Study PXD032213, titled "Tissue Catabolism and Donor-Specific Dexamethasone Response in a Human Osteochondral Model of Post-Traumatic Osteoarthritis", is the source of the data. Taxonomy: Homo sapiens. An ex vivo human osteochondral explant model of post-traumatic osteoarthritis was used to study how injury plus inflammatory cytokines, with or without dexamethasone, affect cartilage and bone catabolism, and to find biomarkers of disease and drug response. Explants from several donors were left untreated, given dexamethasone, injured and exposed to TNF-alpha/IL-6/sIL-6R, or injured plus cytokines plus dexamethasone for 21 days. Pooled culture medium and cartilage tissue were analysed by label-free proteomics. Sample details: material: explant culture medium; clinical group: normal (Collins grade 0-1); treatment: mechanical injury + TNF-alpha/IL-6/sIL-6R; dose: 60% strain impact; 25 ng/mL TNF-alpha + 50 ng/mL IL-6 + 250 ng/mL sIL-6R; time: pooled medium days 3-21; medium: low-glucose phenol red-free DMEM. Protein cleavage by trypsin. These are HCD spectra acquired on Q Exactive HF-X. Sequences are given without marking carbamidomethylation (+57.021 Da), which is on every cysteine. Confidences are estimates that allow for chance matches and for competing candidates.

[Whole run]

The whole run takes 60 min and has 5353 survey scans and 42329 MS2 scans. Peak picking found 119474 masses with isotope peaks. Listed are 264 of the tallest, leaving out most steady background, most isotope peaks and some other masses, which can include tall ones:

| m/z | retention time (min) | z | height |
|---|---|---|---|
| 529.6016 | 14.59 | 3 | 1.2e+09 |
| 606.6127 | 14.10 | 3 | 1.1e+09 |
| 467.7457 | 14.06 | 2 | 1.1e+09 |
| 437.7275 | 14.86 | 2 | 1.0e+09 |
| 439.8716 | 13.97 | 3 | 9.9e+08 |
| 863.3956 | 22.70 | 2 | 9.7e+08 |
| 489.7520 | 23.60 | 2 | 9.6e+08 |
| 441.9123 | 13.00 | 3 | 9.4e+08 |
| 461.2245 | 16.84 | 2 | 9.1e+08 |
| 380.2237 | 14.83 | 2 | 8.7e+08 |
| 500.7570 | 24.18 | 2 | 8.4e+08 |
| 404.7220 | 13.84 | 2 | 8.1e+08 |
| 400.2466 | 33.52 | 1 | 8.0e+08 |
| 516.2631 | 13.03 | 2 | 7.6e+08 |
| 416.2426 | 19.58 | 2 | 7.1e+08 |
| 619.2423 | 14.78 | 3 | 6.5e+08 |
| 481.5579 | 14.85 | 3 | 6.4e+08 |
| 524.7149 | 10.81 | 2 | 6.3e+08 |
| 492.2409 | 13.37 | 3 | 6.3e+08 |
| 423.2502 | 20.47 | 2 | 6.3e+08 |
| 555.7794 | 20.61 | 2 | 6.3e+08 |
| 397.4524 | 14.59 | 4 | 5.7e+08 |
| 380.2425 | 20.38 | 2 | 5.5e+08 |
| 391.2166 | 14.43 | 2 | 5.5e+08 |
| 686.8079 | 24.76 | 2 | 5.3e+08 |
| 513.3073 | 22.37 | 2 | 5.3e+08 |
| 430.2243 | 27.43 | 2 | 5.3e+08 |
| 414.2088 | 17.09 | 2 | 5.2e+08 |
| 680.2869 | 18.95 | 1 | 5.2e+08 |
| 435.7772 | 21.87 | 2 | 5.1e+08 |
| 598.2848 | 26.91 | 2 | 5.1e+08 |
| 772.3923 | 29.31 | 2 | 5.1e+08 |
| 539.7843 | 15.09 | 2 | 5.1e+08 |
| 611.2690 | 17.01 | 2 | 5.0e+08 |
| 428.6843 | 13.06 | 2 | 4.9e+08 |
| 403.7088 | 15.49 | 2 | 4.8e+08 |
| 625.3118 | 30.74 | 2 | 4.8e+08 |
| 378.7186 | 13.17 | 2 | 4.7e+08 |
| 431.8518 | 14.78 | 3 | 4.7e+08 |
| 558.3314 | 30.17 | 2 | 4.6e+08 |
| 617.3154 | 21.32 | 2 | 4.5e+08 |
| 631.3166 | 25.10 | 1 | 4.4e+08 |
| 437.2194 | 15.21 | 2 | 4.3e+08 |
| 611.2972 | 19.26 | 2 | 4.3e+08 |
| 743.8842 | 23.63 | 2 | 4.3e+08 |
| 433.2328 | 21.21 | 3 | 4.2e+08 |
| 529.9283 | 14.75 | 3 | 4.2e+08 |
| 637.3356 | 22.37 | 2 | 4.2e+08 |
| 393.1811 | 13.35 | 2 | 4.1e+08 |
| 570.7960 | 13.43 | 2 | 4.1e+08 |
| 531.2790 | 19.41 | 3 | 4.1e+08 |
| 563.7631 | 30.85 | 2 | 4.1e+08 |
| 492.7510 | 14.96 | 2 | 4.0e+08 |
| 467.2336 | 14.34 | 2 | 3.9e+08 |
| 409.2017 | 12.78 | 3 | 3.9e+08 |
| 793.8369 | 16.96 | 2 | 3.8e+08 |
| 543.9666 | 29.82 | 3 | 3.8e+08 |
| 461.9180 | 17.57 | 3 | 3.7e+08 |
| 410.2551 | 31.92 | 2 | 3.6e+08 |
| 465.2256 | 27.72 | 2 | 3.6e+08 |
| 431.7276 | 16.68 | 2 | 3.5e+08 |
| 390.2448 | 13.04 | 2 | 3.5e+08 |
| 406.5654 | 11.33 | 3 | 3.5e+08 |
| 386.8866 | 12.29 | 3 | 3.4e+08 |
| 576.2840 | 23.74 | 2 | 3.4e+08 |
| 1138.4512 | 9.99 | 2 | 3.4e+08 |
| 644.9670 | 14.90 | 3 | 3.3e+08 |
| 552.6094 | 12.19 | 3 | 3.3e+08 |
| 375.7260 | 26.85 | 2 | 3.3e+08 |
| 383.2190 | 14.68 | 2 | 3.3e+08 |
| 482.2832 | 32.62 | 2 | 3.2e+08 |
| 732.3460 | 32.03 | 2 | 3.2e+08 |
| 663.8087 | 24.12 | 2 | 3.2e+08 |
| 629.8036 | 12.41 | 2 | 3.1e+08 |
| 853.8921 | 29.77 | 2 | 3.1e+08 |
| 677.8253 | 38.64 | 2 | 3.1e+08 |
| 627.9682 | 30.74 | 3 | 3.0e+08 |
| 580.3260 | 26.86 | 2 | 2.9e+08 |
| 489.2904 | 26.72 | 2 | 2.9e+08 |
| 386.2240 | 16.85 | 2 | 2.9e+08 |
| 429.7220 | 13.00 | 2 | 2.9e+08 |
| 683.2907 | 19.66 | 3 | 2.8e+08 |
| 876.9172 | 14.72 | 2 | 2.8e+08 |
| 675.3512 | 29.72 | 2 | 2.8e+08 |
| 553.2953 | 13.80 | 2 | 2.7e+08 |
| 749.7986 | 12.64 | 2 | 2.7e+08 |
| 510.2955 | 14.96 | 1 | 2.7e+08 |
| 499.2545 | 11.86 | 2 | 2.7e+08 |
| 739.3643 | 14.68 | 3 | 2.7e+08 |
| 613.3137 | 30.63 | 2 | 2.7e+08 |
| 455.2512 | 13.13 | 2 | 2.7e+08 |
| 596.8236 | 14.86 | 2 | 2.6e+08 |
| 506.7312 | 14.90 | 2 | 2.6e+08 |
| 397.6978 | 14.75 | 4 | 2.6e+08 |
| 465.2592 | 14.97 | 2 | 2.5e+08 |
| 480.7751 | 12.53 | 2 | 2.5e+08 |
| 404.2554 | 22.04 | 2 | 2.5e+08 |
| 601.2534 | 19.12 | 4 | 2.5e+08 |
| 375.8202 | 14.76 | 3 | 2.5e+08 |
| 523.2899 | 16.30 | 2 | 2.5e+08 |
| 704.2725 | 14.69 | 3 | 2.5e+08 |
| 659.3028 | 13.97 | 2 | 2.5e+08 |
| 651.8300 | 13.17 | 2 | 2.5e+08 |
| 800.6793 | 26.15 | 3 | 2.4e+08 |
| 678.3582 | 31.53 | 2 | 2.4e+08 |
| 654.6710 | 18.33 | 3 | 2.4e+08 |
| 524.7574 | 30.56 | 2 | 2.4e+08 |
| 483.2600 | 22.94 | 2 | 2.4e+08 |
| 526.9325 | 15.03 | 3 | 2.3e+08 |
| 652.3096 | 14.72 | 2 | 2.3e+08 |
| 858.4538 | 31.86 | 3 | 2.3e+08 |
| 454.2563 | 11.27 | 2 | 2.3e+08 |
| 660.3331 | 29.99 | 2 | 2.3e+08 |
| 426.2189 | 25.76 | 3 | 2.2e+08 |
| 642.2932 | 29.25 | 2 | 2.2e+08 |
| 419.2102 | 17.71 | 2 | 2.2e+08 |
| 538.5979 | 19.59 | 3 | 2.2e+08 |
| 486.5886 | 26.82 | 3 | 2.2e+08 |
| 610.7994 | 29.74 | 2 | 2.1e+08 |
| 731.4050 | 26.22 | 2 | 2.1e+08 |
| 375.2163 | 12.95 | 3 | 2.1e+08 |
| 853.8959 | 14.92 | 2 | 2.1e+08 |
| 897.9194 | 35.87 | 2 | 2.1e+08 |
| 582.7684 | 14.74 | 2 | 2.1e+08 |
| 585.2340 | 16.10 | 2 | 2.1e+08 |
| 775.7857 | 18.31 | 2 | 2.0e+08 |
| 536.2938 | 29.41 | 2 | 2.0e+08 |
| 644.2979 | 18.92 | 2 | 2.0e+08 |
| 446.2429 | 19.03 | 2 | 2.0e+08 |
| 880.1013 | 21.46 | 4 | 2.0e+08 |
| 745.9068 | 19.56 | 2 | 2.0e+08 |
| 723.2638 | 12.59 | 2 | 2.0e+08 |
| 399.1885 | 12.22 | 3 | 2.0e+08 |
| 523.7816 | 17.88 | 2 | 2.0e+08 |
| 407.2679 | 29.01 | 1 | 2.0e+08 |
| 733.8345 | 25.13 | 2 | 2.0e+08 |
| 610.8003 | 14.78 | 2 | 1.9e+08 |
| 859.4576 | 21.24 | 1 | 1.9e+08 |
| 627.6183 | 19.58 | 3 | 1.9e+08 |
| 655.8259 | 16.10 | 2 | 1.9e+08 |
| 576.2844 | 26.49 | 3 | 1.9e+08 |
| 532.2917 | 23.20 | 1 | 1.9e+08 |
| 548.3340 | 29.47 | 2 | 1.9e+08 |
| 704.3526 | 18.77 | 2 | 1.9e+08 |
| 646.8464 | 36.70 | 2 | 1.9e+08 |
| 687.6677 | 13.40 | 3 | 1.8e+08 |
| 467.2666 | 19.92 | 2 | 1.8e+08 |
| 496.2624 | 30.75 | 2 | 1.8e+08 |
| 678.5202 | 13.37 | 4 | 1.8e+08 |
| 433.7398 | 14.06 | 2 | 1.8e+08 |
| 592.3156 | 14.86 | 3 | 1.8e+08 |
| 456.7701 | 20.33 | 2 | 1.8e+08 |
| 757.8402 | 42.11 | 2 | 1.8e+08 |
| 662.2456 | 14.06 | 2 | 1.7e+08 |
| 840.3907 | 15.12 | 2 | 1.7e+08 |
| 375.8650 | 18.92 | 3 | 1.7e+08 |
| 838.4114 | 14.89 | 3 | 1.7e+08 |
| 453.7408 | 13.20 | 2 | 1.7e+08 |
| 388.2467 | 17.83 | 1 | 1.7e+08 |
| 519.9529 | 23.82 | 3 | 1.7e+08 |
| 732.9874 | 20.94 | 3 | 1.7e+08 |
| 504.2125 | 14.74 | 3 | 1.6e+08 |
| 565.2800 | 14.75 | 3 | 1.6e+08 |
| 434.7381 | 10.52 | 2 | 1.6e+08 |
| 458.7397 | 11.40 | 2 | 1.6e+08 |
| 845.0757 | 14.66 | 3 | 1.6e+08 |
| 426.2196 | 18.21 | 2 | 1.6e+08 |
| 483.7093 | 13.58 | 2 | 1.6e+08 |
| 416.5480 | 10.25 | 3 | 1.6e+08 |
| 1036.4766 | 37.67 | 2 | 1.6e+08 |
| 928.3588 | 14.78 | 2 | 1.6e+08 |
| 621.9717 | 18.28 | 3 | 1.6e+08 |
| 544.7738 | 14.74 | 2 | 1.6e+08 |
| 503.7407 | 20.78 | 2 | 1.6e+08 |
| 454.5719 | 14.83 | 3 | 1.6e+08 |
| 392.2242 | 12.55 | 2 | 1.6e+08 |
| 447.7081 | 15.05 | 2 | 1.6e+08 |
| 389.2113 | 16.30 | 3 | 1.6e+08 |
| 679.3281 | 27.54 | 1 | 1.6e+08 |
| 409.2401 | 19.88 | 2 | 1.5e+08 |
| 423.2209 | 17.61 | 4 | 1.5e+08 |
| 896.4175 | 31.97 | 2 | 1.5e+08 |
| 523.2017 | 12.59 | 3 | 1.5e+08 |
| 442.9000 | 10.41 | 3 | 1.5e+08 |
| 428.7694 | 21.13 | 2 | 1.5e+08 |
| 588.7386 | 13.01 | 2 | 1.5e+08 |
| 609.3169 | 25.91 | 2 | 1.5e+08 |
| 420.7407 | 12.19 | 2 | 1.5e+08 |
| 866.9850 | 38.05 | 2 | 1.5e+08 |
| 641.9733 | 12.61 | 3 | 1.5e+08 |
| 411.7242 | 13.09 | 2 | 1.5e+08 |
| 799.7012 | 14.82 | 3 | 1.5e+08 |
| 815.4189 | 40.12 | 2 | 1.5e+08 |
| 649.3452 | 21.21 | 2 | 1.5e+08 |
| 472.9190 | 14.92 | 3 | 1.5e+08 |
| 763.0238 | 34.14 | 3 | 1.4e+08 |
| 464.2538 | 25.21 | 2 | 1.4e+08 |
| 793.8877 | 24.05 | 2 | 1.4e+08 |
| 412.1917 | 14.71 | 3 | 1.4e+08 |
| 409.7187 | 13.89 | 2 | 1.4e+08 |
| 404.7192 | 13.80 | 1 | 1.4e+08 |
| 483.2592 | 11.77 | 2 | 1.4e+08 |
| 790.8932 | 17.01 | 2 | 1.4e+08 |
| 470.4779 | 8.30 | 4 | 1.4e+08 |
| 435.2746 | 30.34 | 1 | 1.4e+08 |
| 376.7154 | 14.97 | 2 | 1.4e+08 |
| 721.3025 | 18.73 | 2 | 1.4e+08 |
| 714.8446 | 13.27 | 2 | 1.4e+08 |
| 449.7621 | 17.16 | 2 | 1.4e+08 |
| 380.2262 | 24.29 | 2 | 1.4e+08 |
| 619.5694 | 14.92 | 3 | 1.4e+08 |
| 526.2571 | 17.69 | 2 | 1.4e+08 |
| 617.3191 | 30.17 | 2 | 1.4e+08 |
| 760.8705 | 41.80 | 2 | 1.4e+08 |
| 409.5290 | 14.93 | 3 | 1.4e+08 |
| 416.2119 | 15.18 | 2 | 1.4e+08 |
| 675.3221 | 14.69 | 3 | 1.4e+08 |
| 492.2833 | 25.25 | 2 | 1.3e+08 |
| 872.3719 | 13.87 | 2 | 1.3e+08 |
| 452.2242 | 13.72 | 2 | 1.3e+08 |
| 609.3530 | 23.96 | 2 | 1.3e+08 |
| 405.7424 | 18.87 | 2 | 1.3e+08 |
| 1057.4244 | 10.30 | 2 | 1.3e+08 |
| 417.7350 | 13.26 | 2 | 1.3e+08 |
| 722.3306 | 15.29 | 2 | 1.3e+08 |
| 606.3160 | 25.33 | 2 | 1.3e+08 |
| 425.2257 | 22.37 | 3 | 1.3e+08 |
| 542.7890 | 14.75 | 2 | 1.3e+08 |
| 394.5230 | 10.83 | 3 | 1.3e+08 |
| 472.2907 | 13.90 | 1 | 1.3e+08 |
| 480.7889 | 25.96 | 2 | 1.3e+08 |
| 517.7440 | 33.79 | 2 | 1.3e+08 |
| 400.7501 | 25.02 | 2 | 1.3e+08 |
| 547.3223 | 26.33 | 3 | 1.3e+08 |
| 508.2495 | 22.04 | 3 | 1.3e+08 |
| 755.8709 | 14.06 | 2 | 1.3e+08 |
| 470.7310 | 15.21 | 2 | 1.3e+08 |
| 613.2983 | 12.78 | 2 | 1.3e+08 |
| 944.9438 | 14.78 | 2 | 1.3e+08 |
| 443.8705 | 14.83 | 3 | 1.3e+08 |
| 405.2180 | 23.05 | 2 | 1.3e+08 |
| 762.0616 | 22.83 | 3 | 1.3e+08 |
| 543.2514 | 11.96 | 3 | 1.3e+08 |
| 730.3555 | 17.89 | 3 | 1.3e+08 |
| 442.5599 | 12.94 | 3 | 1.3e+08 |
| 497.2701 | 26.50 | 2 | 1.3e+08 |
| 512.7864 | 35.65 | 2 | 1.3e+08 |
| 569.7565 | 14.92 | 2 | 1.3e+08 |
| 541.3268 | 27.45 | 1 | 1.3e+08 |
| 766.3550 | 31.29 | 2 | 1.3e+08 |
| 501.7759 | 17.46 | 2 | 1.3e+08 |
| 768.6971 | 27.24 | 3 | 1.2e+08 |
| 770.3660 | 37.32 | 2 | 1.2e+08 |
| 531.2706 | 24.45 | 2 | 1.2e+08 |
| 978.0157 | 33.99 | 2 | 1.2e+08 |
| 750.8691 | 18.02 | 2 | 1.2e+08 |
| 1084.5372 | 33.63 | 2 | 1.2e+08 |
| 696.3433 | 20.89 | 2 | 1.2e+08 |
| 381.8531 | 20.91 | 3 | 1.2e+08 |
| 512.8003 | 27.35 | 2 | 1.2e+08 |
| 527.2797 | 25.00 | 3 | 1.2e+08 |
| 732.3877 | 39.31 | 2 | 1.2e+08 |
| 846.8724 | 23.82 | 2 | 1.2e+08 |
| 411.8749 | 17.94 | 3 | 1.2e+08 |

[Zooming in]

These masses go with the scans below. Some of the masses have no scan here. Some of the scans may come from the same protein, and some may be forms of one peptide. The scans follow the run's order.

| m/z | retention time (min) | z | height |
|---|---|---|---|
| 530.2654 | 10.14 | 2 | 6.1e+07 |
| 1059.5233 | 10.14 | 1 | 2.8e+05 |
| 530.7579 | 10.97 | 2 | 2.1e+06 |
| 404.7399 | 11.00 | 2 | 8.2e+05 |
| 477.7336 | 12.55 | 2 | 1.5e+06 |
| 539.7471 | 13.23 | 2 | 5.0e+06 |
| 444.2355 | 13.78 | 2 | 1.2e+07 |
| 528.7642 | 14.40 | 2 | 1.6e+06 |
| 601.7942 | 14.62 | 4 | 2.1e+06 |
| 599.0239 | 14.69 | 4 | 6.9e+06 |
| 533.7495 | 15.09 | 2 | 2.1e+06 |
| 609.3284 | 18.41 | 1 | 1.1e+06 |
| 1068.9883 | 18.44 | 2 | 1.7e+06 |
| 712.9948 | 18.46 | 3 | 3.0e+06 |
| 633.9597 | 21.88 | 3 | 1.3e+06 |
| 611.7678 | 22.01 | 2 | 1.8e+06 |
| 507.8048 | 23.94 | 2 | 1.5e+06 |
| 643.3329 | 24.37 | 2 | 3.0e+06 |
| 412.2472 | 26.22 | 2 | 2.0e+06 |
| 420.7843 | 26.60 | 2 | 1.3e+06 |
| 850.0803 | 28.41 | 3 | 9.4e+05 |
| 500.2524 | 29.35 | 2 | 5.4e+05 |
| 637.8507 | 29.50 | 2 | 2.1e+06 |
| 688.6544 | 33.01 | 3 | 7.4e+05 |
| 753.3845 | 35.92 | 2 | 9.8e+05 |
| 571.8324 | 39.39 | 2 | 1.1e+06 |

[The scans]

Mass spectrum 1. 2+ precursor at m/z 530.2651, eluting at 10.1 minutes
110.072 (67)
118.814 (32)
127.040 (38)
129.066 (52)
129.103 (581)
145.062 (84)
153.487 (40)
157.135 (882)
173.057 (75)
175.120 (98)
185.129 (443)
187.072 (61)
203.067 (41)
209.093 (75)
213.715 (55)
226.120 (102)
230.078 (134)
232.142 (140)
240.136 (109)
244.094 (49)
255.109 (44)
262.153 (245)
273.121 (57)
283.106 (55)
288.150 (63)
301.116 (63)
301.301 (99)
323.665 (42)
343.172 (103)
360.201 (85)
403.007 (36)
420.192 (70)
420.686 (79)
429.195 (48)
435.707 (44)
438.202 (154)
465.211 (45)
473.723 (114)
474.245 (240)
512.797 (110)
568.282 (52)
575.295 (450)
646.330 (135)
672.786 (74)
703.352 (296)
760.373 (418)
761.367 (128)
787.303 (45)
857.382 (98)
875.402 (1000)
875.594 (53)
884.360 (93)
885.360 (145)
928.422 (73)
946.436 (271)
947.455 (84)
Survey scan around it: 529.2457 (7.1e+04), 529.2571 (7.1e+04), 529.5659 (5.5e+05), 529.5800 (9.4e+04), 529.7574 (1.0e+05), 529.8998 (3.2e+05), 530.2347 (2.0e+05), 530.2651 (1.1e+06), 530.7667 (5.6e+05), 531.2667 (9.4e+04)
Ion assignments:
mz,ion
175.120,y1 +R
232.142,y2 +G
360.201,y3 +Q
474.245,y4 +N
575.295,y5 +T
288.150,y5(2+)
646.330,y6 +A
323.665,y6(2+)
703.352,y7 +G
760.373,y8 +G
875.402,y9 +D
438.202,y9(2+)
946.436,y10 +A
473.723,y10(2+)
185.129,b2 +LA
343.172,y3-NH3
429.195,y9-H2O(2+)
928.422,y10-H2O
465.211,y10-NH3(2+)
568.282,b7-H2O
157.135,a2
129.066,int GA
145.062,int DG-CO
173.057,int DG
187.072,int AD
230.078,int DGG
244.094,int ADG
301.116,int ADGG
Peptide call: LADGGATNQGR
Probability correct: 99%
Next best: n/a

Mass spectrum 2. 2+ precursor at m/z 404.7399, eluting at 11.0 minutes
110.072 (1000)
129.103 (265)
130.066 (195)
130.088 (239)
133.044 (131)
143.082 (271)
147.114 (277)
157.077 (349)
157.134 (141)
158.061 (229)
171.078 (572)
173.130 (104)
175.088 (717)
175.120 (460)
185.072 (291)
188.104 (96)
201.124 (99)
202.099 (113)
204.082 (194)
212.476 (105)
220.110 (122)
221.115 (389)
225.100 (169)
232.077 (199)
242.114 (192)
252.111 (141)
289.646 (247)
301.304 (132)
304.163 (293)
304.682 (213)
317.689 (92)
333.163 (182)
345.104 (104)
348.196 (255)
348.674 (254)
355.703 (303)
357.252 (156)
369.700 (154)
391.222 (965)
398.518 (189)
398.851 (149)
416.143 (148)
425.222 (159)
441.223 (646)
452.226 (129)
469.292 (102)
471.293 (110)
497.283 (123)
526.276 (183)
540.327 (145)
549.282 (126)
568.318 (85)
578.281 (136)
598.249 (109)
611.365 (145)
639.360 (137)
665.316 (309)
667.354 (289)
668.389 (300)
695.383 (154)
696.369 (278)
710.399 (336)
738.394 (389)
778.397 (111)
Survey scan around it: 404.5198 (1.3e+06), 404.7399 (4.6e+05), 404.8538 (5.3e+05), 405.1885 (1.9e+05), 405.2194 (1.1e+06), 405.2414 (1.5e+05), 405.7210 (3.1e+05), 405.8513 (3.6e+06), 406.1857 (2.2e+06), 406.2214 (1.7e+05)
Ion assignments:
mz,ion
147.114,y1 +K
357.252,y3 +PL
471.293,y4 +N
304.682,y5(2+) +H
695.383,y6 +S
348.196,y6(2+)
201.124,b2 +LS
452.226,b4 +HN
549.282,b5 +P
129.103,y1-H2O
130.088,y1-NH3
173.130,a2
110.072,immonium H
Peptide call: LSHNPLK
Probability correct: 99%
Next best: n/a

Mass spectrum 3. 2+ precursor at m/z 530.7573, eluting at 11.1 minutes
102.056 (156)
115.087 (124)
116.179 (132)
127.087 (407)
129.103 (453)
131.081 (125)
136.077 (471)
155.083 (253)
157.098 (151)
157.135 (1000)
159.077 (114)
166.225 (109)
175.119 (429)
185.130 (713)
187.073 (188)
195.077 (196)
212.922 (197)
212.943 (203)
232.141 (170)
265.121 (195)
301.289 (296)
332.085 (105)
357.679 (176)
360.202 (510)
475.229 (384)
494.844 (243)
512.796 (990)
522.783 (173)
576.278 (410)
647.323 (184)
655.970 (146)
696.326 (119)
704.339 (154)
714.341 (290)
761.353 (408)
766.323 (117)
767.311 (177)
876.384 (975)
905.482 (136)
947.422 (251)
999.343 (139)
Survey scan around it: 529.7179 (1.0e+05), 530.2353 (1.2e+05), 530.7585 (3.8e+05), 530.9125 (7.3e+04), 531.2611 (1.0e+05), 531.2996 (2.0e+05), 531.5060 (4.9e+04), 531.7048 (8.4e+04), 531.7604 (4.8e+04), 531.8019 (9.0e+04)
Relative to scan 1, this peptide measures about 0.98 Da heavier. Shared peaks include that scan's b2, y1, y2 and y3. Moved by the same mass: scan 1's y4 to 475.229, y5 to 576.278, y6 to 647.323, y7 to 704.339, y8 to 761.353.
Ion assignments:
mz,ion
175.119,y1 +R
232.141,y2 +G
360.202,y3 +Q
475.229,y4 +N(+0.98)
576.278,y5 +T
647.323,y6 +A
704.339,y7 +G
761.353,y8 +G
876.384,y9 +D
947.422,y10 +A
185.130,b2 +LA
157.135,a2
159.077,int AD-CO
187.073,int AD
Peptide call: LADGGATN(+0.98)QGR
Probability correct: 95%
Next best: n/a

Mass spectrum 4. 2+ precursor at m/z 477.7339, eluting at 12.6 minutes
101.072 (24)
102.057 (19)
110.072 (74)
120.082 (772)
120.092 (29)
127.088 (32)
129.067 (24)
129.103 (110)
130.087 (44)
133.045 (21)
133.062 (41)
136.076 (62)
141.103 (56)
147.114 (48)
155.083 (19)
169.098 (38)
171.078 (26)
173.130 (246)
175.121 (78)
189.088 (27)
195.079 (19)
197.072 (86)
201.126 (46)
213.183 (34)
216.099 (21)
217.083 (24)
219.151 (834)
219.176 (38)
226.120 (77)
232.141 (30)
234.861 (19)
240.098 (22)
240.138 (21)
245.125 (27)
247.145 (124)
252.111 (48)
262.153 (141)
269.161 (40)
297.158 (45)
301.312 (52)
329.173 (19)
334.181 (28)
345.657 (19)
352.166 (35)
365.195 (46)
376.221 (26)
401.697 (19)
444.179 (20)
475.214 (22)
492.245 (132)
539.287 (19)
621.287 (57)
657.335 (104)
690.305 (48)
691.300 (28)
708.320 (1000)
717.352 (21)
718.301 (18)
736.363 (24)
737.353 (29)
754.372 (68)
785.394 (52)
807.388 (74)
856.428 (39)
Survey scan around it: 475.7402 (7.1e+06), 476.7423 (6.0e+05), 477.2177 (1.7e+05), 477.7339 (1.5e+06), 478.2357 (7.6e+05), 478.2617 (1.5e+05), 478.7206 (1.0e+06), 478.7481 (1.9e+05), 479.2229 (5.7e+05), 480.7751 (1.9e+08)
Ion assignments:
mz,ion
175.121,y1 +R
262.153,y2 +S
492.245,y4 +TE
621.287,y5 +E
708.320,y6 +S
807.388,y7 +V
247.145,b2 +FV
334.181,b3 +S
245.125,y2-NH3
475.214,y4-NH3
690.305,y6-H2O
691.300,y6-NH3
345.657,y6-H2O(2+)
219.151,a2
189.088,int SE-CO
217.083,int SE
102.057,immonium E
120.082,immonium F
Peptide call: FVSETESR
Probability correct: 99%
Next best: n/a

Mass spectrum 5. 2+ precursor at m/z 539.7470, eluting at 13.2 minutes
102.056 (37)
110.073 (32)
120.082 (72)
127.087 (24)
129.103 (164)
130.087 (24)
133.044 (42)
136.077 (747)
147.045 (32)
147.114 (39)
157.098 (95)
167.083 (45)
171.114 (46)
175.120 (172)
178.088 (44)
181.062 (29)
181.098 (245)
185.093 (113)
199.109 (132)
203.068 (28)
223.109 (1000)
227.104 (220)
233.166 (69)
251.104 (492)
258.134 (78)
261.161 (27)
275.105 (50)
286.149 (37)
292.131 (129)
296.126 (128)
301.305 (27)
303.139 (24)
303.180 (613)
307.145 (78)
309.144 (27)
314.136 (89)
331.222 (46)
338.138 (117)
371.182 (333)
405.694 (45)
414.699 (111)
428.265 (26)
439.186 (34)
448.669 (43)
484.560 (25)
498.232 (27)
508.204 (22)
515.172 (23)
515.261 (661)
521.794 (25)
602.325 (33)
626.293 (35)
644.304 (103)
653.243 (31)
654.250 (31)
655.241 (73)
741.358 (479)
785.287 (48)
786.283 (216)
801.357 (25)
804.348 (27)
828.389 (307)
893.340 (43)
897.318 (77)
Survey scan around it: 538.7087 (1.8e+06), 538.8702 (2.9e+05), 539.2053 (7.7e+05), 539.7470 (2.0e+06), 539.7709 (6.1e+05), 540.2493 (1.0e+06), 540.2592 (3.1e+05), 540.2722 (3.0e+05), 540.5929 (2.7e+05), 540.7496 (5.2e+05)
Ion assignments:
mz,ion
175.120,y1 +R
303.180,y2 +Q
515.261,y4 +PD
258.134,y4(2+)
644.304,y5 +E
741.358,y6 +P
371.182,y6(2+)
828.389,y7 +S
414.699,y7(2+)
251.104,b2 +SY
338.138,b3 +S
286.149,y2-NH3
498.232,y4-NH3
626.293,y5-H2O
405.694,y7-H2O(2+)
223.109,a2
157.098,int SP-CO
167.083,int SP-H2O
185.093,int SP
199.109,int PE-CO
227.104,int PE
296.126,int SPE-H2O
314.136,int SPE
439.186,int PEPD
102.056,immonium E
136.077,immonium Y
Peptide call: SYSPEPDQR
Probability correct: 99%
Next best: n/a

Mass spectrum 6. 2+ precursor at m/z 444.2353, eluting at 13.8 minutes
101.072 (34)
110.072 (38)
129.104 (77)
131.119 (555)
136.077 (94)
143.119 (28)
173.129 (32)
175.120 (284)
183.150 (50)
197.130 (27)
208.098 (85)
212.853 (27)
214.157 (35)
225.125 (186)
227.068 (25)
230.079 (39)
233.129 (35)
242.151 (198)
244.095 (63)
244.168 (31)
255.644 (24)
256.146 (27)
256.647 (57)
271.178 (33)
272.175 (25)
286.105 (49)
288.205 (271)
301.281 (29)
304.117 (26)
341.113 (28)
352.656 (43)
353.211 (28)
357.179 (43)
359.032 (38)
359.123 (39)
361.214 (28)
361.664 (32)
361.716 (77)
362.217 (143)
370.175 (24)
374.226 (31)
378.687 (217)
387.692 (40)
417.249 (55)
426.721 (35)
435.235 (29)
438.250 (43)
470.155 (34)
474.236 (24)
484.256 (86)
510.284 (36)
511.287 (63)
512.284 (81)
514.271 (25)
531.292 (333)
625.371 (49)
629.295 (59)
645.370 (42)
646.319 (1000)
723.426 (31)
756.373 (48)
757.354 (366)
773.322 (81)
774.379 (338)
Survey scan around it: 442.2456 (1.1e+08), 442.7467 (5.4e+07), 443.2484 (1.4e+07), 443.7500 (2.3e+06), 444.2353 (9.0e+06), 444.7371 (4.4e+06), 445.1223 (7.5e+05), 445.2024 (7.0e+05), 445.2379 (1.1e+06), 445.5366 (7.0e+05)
Ion assignments:
mz,ion
175.120,y1 +R
288.205,y2 +L
417.249,y3 +E
531.292,y4 +N
646.319,y5 +D
774.379,y6 +Q
387.692,y6(2+)
242.151,b2 +LQ
357.179,b3 +D
271.178,y2-NH3
629.295,y5-NH3
756.373,y6-H2O
757.354,y6-NH3
378.687,y6-H2O(2+)
225.125,b2-NH3
214.157,a2
230.079,int DN
244.095,int QD
341.113,int DNE-H2O
359.123,int DNE
101.072,immonium Q
Peptide call: LQDNELR
Probability correct: 99%
Next best: n/a

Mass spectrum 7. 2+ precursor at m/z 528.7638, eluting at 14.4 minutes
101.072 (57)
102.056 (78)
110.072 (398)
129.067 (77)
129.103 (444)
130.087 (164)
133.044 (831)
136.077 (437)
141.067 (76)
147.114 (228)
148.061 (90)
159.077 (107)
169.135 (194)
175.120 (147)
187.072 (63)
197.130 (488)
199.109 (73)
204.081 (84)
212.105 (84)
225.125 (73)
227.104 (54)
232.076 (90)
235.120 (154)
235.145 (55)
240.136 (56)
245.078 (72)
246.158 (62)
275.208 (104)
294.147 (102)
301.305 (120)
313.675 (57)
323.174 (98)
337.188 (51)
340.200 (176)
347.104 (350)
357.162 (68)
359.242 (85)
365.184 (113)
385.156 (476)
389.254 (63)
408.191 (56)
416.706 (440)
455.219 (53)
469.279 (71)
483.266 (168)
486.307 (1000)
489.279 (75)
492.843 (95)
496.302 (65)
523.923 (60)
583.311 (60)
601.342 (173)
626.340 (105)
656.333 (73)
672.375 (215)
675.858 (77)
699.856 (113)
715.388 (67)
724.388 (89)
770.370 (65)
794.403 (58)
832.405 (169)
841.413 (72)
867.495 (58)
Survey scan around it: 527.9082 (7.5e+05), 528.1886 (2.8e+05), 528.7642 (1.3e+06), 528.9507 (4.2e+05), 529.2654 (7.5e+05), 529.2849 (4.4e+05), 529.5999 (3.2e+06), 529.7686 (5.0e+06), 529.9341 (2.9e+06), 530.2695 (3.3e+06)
Ion assignments:
mz,ion
147.114,y1 +K
275.208,y2 +K
389.254,y3 +N
486.307,y4 +P
672.375,y6 +AD
832.405,y7 +C
416.706,y7(2+)
225.125,b2 +(-17.03)-QI
385.156,b3 +C
129.103,y1-H2O
130.087,y1-NH3
469.279,y4-NH3
235.145,y4-NH3(2+)
408.191,y7-NH3(2+)
197.130,a2
357.162,a3
340.200,int PNK
347.104,int CAD
101.072,immonium Q
133.044,immonium C(cam)
Peptide call: (-17.03)-QICADPNKK
Probability correct: 99%
Next best: n/a
Probable co-eluting peptide: KPVEEYANCHLAR (3+), giving y1 175.120, y2 246.158, y3 359.242, y4 496.302, b5 583.311, y5 656.333, y7 841.413

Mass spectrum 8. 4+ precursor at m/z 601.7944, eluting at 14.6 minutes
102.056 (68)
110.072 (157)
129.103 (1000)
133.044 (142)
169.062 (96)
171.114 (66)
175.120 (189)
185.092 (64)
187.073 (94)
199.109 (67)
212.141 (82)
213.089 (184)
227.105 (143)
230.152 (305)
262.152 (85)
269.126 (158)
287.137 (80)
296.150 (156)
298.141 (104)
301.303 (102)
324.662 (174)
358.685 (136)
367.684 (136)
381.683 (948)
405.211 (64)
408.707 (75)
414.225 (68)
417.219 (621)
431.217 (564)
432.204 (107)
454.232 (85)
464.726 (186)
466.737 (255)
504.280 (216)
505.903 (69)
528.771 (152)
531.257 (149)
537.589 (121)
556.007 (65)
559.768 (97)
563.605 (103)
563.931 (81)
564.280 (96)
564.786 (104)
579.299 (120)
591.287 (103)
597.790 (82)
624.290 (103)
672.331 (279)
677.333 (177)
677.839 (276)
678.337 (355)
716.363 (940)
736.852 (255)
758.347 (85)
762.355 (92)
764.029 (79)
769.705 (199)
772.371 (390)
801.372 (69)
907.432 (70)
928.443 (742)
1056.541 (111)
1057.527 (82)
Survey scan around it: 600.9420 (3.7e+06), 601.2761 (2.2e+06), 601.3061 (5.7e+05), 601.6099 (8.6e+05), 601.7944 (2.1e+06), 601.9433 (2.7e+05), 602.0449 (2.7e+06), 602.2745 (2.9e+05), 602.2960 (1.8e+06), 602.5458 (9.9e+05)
Ion assignments: none made
Peptide call: unidentified

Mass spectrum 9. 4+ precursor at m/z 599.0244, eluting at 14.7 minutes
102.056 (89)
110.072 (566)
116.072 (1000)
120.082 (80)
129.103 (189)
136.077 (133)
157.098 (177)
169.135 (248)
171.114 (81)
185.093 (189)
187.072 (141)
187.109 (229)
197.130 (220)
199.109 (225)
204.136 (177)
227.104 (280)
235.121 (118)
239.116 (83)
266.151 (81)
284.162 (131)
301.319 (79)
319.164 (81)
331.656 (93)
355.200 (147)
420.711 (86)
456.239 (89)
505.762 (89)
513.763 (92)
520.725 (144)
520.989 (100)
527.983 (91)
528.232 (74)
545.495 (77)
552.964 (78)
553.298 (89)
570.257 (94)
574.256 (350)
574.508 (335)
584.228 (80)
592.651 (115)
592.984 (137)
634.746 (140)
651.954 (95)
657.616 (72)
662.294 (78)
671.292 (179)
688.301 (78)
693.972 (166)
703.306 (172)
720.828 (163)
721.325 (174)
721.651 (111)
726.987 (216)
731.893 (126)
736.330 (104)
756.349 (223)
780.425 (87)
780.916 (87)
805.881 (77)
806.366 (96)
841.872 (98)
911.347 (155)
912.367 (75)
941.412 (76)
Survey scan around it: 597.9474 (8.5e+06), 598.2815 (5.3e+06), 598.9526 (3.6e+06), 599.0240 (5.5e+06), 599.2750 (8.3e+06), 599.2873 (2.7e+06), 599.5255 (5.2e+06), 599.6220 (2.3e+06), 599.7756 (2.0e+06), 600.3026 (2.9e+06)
Ion assignments:
mz,ion
116.072,y1 +P
187.109,y2 +A
331.656,y6(2+)
513.763,y10(2+)
574.256,y22(4+)
197.130,b2 +VP
736.330,b21(3+)
169.135,a2
266.151,int PPA
102.056,immonium E
110.072,immonium H
574.508,y22(4+) iso1
Peptide call: VPEGEEACGEAHTPPAVHSNHAP
Probability correct: 80%
Next best: n/a

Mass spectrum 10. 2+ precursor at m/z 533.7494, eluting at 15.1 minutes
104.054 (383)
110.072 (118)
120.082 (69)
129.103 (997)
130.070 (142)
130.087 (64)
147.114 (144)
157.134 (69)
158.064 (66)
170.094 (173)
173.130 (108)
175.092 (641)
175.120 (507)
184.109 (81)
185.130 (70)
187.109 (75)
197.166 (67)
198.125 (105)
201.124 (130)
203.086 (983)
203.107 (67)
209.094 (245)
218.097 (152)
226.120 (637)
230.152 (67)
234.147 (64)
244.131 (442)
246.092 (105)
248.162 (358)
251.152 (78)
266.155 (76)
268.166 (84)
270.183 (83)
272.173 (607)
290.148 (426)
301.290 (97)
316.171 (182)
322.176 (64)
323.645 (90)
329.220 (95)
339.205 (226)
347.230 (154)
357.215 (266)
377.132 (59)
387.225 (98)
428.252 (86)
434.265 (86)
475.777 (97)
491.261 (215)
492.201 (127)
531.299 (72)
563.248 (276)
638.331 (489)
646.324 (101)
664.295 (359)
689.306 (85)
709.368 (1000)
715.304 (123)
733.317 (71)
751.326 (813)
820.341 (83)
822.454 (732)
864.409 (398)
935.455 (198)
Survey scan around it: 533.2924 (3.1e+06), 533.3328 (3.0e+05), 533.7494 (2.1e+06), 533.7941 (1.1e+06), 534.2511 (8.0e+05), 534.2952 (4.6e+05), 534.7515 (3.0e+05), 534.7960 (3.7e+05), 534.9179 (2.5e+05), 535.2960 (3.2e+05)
Ion assignments:
mz,ion
175.120,y1 +R
290.148,y2 +D
492.201,y4 +SD
563.248,y5 +A
664.295,y6 +T
751.326,y7 +S
864.409,y8 +L
935.455,y9 +A
203.086,b2 +MA
316.171,b3 +L
323.645,y6-H2O(2+)
733.317,y7-H2O
175.092,a2
104.054,immonium M
Peptide call: MALSTASDDR
Probability correct: 99%
Next best: n/a
Probable co-eluting peptide: DKLAFTQSR (2+), giving b2 244.131, b3 357.215, b4 428.252, y4 491.261, y5 638.331, y6 709.368, y7 822.454

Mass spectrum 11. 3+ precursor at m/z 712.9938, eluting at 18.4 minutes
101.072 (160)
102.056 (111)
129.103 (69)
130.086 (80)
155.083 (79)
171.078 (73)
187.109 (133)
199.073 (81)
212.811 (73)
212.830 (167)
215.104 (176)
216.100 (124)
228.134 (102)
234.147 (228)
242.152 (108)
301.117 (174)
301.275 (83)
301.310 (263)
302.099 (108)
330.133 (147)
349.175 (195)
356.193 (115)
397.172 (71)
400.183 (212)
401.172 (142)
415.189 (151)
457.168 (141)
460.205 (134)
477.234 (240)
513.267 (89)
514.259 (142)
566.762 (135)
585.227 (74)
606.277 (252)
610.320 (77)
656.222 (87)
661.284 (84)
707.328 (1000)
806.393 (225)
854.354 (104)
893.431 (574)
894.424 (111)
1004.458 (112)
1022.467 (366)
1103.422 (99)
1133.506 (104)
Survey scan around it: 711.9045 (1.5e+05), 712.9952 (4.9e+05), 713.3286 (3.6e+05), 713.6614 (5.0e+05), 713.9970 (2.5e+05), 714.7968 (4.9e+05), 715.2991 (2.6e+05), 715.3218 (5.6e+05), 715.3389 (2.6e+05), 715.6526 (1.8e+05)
Ion assignments:
mz,ion
234.147,y2 +SK
349.175,y3 +D
477.234,y4 +Q
606.277,y5 +E
707.328,y6 +T
806.393,y7 +V
893.431,y8 +S
1022.467,y9 +E
215.104,b2 +VD
330.133,b3 +N(+0.98)
401.172,b4 +A
514.259,b5 +L
129.103,y1-H2O
130.086,y1-NH3
460.205,y4-NH3
1004.458,y9-H2O
1133.506,y10-NH3
566.762,y10-H2O(2+)
187.109,a2
216.100,int QS
242.152,int LQ
302.099,int DN(+0.98)A
415.189,int DN(+0.98)AL
101.072,immonium Q
102.056,immonium E
Peptide call: VDN(+0.98)ALQSGNSQESVTEQDSK
Probability correct: 90%
Next best: n/a

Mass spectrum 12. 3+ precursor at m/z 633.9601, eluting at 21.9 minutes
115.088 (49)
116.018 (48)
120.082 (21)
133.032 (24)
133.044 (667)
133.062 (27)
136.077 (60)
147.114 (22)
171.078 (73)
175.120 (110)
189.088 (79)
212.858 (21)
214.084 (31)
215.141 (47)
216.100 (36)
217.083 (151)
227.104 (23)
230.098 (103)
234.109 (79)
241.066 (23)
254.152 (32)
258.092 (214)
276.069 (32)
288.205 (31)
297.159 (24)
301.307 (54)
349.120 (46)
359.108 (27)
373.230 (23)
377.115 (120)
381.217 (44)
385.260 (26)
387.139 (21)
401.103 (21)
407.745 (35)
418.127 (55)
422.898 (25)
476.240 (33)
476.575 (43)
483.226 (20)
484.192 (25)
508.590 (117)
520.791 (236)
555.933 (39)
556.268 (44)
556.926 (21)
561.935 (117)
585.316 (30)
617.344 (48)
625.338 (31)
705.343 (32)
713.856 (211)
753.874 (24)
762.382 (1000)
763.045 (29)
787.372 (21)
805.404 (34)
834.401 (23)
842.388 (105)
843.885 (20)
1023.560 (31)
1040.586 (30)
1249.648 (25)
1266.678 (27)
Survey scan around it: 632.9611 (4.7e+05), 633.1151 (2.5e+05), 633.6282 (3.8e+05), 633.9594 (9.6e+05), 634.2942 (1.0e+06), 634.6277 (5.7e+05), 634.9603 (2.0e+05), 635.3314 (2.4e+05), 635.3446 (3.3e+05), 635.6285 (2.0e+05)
Ion assignments:
mz,ion
175.120,y1 +R
288.205,y2 +I
385.260,y3 +P
407.745,y6(2+) +LCR
1040.586,y8 +PE
520.791,y8(2+)
585.316,y9(2+) +E
1266.678,y10 +P
713.856,y11(2+) +C
762.382,y12(2+) +P
508.590,y12(3+)
842.388,y13(2+) +C
561.935,y13(3+)
217.083,b2 +TD
377.115,b3 +C
1023.560,y8-NH3
1249.648,y10-NH3
705.343,y11-NH3(2+)
753.874,y12-NH3(2+)
359.108,b3-H2O
189.088,a2
349.120,a3
227.104,int PE
230.098,int CP-CO
258.092,int CP
276.069,int DC
387.139,int CPE
418.127,int CPC
484.192,int PCPE
133.044,immonium C(cam)
Peptide call: TDCPCPEPELCRPIR
Probability correct: 99%
Next best: n/a

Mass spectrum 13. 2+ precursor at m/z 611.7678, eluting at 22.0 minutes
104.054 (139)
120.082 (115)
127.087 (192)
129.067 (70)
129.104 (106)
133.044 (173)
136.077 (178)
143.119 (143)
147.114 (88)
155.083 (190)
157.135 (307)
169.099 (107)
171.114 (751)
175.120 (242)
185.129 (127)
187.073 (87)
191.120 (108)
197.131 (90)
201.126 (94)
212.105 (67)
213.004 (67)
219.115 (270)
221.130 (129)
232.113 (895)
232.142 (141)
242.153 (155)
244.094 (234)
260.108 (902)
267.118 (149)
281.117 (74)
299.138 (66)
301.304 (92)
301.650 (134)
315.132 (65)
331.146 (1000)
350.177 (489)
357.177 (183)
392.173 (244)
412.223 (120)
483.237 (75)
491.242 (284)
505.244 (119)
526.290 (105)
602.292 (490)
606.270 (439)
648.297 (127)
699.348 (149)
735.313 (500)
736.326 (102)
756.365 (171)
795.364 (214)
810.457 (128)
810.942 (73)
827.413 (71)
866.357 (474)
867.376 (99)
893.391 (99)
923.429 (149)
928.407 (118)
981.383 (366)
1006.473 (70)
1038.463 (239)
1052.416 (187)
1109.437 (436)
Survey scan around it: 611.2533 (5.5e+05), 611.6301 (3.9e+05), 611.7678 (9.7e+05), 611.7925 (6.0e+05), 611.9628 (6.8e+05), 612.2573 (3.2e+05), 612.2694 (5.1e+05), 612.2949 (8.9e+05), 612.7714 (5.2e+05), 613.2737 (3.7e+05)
Ion assignments:
mz,ion
175.120,y1 +R
232.142,y2 +G
392.173,y3 +C
491.242,y4 +V
606.270,y5 +D
735.313,y6 +E
866.357,y7 +M
981.383,y8 +D
1052.416,y9 +A
1109.437,y10 +G
171.114,b2 +LG
242.153,b3 +A
357.177,b4 +D
143.119,a2
244.094,int GAD
104.054,immonium M
133.044,immonium C(cam)
Peptide call: LGADMEDVCGR
Probability correct: 99%
Next best: n/a

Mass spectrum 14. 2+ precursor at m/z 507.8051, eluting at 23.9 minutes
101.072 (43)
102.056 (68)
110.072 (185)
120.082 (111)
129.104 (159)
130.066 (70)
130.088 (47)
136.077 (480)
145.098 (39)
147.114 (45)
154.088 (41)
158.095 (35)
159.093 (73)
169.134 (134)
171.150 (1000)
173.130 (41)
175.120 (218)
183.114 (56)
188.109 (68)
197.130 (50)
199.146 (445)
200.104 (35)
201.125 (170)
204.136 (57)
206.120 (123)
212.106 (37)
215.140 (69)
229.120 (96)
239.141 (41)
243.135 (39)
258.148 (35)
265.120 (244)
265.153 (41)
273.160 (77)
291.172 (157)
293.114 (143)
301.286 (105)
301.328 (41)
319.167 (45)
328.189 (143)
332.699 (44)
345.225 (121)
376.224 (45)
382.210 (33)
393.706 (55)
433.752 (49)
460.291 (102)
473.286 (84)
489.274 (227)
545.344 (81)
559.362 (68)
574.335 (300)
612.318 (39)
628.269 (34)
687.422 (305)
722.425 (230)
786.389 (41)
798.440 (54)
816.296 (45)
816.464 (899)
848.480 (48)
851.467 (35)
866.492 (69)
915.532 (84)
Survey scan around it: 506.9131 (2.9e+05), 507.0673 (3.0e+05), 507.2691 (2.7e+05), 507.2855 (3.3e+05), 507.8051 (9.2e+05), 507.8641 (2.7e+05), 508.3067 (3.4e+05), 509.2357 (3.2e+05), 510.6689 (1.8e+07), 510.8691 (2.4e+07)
Ion assignments:
mz,ion
175.120,y1 +R
345.225,y3 +GL
473.286,y4 +Q
574.335,y5 +T
687.422,y6 +L
816.464,y7 +E
915.532,y8 +V
199.146,b2 +VV
328.189,b3 +E
158.095,y1-NH3
171.150,a2
197.130,int LT-H2O
201.125,int VE-CO
215.140,int LT
229.120,int VE
243.135,int EL
101.072,immonium Q
102.056,immonium E
Peptide call: VVELTQGLR
Probability correct: 99%
Next best: n/a

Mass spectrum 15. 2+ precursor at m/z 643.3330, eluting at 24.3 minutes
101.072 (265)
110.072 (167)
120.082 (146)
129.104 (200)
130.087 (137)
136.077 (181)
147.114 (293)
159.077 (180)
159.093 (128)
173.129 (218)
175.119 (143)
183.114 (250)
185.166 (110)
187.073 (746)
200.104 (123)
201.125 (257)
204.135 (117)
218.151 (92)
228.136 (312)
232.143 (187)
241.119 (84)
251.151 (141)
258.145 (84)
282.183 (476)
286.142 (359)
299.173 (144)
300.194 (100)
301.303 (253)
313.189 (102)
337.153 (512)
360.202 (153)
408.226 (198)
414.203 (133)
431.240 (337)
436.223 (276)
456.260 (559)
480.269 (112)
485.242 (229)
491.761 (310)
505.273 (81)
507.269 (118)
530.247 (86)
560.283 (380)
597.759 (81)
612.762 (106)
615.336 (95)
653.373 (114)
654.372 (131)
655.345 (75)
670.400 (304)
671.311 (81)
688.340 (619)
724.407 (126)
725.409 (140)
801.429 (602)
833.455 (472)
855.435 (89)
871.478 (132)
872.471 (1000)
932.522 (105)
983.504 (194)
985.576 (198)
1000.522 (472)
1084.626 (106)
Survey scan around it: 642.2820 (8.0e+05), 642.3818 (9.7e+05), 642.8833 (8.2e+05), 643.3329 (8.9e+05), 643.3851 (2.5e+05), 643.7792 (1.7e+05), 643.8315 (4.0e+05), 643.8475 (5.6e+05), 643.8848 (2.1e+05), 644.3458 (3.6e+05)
Ion assignments:
mz,ion
175.119,y1 +R
232.143,y2 +G
360.202,y3 +Q
431.240,y4 +A
560.283,y5 +E
688.340,y6 +Q
801.429,y7 +L
872.471,y8 +A
1000.522,y9 +Q
187.073,b2 +DA
286.142,b3 +V
414.203,b4 +Q
485.242,b5 +A
855.435,b8 +LQE
671.311,y6-NH3
983.504,y9-NH3
491.761,y9-H2O(2+)
159.077,a2
258.145,a3
200.104,int QA
228.136,int VQ
299.173,int AVQ
313.189,int QAL
101.072,immonium Q
Peptide call: DAVQALQEAQGR
Probability correct: 99%
Next best: n/a

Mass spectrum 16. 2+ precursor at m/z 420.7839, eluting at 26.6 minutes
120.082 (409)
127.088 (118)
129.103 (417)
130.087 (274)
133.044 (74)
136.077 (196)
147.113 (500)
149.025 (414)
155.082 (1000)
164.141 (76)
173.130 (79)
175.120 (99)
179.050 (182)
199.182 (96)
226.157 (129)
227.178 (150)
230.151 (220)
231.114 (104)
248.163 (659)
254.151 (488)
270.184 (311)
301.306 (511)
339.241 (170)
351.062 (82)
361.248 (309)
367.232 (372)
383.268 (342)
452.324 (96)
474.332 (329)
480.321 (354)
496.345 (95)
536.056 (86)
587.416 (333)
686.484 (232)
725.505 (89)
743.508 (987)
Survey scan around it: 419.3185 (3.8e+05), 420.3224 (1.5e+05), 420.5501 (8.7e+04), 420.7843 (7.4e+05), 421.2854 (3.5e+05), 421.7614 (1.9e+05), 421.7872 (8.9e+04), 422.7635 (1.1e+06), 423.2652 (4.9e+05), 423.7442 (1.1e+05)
Ion assignments:
mz,ion
147.113,y1 +K
248.163,y2 +T
361.248,y3 +L
474.332,y4 +L
587.416,y5 +I
686.484,y6 +V
743.508,y7 +G
155.082,b2 +PG
254.151,b3 +V
367.232,b4 +I
480.321,b5 +L
129.103,y1-H2O
130.087,y1-NH3
230.151,y2-H2O
725.505,y7-H2O
127.088,a2
226.157,a3
339.241,a4
452.324,a5
199.182,int IL-CO
227.178,int IL
270.184,int GVI
383.268,int GVIL
Peptide call: PGVILLTK
Probability correct: 99%
Next best: n/a

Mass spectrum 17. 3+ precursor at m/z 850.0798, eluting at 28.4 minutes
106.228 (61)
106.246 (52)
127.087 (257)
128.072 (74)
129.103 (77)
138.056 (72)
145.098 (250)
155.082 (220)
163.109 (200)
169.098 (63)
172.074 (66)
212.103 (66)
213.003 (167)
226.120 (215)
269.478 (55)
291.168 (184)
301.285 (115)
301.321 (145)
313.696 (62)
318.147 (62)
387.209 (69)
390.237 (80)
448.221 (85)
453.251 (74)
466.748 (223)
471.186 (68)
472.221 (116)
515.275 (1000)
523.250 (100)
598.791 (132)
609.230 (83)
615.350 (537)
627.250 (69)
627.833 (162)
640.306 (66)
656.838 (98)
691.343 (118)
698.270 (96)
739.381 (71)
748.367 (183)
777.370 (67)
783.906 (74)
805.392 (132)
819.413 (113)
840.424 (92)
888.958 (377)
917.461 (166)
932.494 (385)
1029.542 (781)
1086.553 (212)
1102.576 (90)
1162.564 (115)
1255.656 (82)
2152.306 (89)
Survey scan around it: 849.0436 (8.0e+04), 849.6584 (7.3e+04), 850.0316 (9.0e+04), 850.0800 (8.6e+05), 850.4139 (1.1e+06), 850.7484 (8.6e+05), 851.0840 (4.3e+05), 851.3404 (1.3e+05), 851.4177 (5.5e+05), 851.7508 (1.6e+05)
Ion assignments: none made
Peptide call: unassigned

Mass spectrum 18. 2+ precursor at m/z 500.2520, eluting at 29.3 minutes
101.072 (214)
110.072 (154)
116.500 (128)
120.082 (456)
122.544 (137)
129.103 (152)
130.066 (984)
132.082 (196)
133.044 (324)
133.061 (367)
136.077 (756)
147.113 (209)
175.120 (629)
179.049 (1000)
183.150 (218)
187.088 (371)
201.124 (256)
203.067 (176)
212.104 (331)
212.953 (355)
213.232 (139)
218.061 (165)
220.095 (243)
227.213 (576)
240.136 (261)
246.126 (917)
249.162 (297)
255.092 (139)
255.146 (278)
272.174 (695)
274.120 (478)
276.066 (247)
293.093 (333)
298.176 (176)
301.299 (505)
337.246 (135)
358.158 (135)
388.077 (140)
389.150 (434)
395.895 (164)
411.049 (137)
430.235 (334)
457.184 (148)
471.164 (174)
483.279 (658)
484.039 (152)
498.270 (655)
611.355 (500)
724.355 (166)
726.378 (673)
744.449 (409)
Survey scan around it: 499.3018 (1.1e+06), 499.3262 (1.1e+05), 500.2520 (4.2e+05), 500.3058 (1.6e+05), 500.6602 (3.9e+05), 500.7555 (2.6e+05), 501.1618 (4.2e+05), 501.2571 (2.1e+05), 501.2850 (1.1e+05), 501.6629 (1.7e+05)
Ion assignments:
mz,ion
175.120,y1 +R
272.174,y2 +P
498.270,y4 +PE
611.355,y5 +L
726.378,y6 +D
274.120,b2 +SW
389.150,b3 +D
255.146,y2-NH3
246.126,a2
Peptide call: SWDLPEPR
Probability correct: 98%
Next best: n/a

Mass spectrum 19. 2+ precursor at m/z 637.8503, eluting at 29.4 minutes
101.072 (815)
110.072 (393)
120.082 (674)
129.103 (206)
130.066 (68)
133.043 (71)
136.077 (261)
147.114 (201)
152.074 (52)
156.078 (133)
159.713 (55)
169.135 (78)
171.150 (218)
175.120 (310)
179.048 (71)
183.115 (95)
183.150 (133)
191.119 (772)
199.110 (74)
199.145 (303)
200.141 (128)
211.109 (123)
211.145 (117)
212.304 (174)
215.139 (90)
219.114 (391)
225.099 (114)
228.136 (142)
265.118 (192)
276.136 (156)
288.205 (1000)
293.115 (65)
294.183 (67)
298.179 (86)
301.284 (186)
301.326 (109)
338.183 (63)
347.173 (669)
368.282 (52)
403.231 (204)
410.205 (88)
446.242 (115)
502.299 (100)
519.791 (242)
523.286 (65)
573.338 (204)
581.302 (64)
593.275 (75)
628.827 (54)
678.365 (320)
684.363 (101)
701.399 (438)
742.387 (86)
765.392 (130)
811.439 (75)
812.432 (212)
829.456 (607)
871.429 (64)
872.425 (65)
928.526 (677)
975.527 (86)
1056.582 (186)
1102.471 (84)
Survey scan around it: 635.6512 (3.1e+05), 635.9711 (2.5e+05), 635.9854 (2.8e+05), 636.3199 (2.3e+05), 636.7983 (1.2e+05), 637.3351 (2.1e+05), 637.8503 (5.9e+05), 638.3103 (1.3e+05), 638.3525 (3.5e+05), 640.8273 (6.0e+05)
Ion assignments:
mz,ion
175.120,y1 +R
288.205,y2 +L
403.231,y3 +D
502.299,y4 +V
573.338,y5 +A
701.399,y6 +Q
829.456,y7 +Q
928.526,y8 +V
1056.582,y9 +Q
219.114,b2 +AF
347.173,b3 +Q
446.242,b4 +V
811.439,y7-H2O
812.432,y7-NH3
519.791,y9-H2O(2+)
191.119,a2
200.141,int QV-CO
228.136,int QV
276.136,int FQ
101.072,immonium Q
120.082,immonium F
Peptide call: AFQVQQAVDLR
Probability correct: 99%
Next best: n/a

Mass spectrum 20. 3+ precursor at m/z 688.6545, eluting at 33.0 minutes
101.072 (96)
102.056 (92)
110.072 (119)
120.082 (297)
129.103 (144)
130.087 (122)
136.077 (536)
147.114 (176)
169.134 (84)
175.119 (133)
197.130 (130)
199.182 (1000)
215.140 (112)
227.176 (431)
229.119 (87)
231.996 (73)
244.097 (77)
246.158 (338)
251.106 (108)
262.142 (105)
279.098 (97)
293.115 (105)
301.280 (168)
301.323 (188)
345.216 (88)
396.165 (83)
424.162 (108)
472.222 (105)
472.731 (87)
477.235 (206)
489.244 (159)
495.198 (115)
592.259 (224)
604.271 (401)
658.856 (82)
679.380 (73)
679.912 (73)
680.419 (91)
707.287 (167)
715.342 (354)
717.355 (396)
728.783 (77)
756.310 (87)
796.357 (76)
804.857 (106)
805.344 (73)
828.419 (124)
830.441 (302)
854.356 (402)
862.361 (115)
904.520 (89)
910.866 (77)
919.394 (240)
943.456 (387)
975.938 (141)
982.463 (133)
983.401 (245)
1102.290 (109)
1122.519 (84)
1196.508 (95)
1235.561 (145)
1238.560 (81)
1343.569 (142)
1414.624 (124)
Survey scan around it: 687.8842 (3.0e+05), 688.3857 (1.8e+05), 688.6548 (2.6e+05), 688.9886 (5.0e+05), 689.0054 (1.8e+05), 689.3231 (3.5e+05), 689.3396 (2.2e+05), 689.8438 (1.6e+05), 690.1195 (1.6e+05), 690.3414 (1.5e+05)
Ion assignments:
mz,ion
147.114,y1 +K
262.142,y2 +D
477.235,y4 +SQ
592.259,y5 +D
707.287,y6 +D
854.356,y7 +F
983.401,y8 +E
1196.508,y10 +NV
1343.569,y11 +F
1414.624,y12 +A
804.857,y14(2+) +GH
862.361,y15(2+) +N(+0.98)
919.394,y16(2+) +N
975.938,y17(2+) +L
227.176,b2 +IL
982.463,b9
129.103,y1-H2O
130.087,y1-NH3
910.866,y16-NH3(2+)
199.182,a2
229.119,int VE
424.162,int NN(+0.98)GH
101.072,immonium Q
102.056,immonium E
110.072,immonium H
120.082,immonium F
Peptide call: ILNN(+0.98)GHAFNVEFDDSQDK
Probability correct: 90%
Next best: n/a

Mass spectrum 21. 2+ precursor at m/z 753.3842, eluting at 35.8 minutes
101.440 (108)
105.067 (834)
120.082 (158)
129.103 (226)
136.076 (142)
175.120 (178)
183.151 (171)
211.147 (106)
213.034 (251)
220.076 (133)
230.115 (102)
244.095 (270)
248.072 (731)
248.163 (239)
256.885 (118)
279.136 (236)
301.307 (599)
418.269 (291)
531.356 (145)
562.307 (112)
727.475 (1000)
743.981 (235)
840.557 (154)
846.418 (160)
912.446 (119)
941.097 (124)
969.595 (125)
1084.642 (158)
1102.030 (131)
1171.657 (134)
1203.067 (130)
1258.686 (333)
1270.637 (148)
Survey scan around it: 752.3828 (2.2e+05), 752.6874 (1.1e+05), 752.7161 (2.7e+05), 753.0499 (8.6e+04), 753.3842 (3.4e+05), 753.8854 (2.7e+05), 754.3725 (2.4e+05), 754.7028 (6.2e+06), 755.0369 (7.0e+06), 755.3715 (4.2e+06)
Ion assignments:
mz,ion
248.163,y2 +TK
418.269,y4 +GL
531.356,y5 +L
727.475,y7 +PV
840.557,y8 +L
969.595,y9 +E
1084.642,y10 +D
1171.657,y11 +S
1258.686,y12 +S
248.072,b2 +SC
129.103,y1-H2O
220.076,a2
183.151,int LP-CO
211.147,int LP
Peptide call: SCSSDELPVLGLTK
Probability correct: 99%
Next best: n/a

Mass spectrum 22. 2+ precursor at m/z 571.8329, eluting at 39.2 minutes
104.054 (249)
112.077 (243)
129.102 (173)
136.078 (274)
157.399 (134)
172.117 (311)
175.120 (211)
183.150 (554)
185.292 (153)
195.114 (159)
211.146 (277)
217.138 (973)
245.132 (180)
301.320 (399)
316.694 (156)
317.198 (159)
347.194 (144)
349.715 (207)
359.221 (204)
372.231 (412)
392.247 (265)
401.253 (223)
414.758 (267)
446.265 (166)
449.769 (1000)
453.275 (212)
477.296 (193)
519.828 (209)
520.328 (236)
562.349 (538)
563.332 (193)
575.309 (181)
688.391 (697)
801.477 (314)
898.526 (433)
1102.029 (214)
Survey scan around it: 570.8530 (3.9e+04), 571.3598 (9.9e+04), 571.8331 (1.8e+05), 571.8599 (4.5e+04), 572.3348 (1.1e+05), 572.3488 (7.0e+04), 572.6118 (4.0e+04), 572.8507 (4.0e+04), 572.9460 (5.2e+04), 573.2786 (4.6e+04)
Ion assignments:
mz,ion
347.194,y3 +AEK
446.265,y4 +V
575.309,y5 +E
688.391,y6 +L
801.477,y7 +L
898.526,y8 +P
449.769,y8(2+)
245.132,b2 +ML
129.102,y1-H2O
217.138,a2
453.275,int PLLE
104.054,immonium M
Peptide call: MLPLLEVAEK
Probability correct: 99%
Next best: n/a

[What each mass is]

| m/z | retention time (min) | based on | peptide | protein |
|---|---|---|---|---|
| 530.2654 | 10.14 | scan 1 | LADGGATNQGR | LGALS3BP |
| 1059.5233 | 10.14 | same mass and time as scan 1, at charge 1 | LADGGATNQGR | LGALS3BP |
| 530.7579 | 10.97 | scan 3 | LADGGATN(+0.98)QGR | LGALS3BP |
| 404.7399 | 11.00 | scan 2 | LSHNPLK | CHAD |
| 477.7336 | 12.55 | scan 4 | FVSETESR | FGA |
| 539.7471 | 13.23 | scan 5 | SYSPEPDQR | TPP1 |
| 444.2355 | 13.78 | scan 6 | LQDNELR | VASN (or a close relative) |
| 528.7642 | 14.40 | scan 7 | (-17.03)-QICADPNKK | CCL18 |
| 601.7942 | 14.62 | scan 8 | not assigned | - |
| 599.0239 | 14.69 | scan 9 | VPEGEEACGEAHTPPAVHSNHAP (uncertain) | VASN, if the peptide is right |
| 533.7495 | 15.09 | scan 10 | MALSTASDDR | GPC1 |
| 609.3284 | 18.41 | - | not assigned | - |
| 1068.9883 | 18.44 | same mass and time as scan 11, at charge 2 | VDN(+0.98)ALQSGNSQESVTEQDSK | Immunoglobulin kappa light chain (P0DOX7) (or a close relative) |
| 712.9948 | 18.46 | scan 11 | VDN(+0.98)ALQSGNSQESVTEQDSK | Immunoglobulin kappa light chain (P0DOX7) (or a close relative) |
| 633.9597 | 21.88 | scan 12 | TDCPCPEPELCRPIR | CTBS |
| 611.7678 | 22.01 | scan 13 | LGADMEDVCGR | APOE |
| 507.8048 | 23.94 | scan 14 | VVELTQGLR | CLEC11A |
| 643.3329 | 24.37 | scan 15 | DAVQALQEAQGR | CLEC11A |
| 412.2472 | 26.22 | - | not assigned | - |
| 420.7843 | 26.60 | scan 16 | PGVILLTK | CCL18 |
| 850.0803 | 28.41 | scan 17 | not assigned | - |
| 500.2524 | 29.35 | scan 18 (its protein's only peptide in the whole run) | SWDLPEPR | NMB (rests on one peptide) |
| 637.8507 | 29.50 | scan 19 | AFQVQQAVDLR | BMP1 |
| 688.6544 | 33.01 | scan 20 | ILNN(+0.98)GHAFNVEFDDSQDK | CA2 |
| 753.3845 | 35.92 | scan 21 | SCSSDELPVLGLTK | LGALS3BP |
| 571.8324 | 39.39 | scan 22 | MLPLLEVAEK | OLFML3 |

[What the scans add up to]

- Scans 1, 3 and 21: 2 peptides of Galectin-3-binding protein (LGALS3BP, Q08380). These scans cover residues 26-36 and 495-508 of its 585 residues.
- Scans 7 and 16: 2 peptides of C-C motif chemokine 18 (CCL18, P55774). These scans cover residues 57-64 and 68-76 of its 89 residues.
- Scans 14 and 15: 2 peptides of C-type lectin domain family 11 member A (CLEC11A, Q9Y240). These scans cover residues 136-144 and 155-166 of its 323 residues.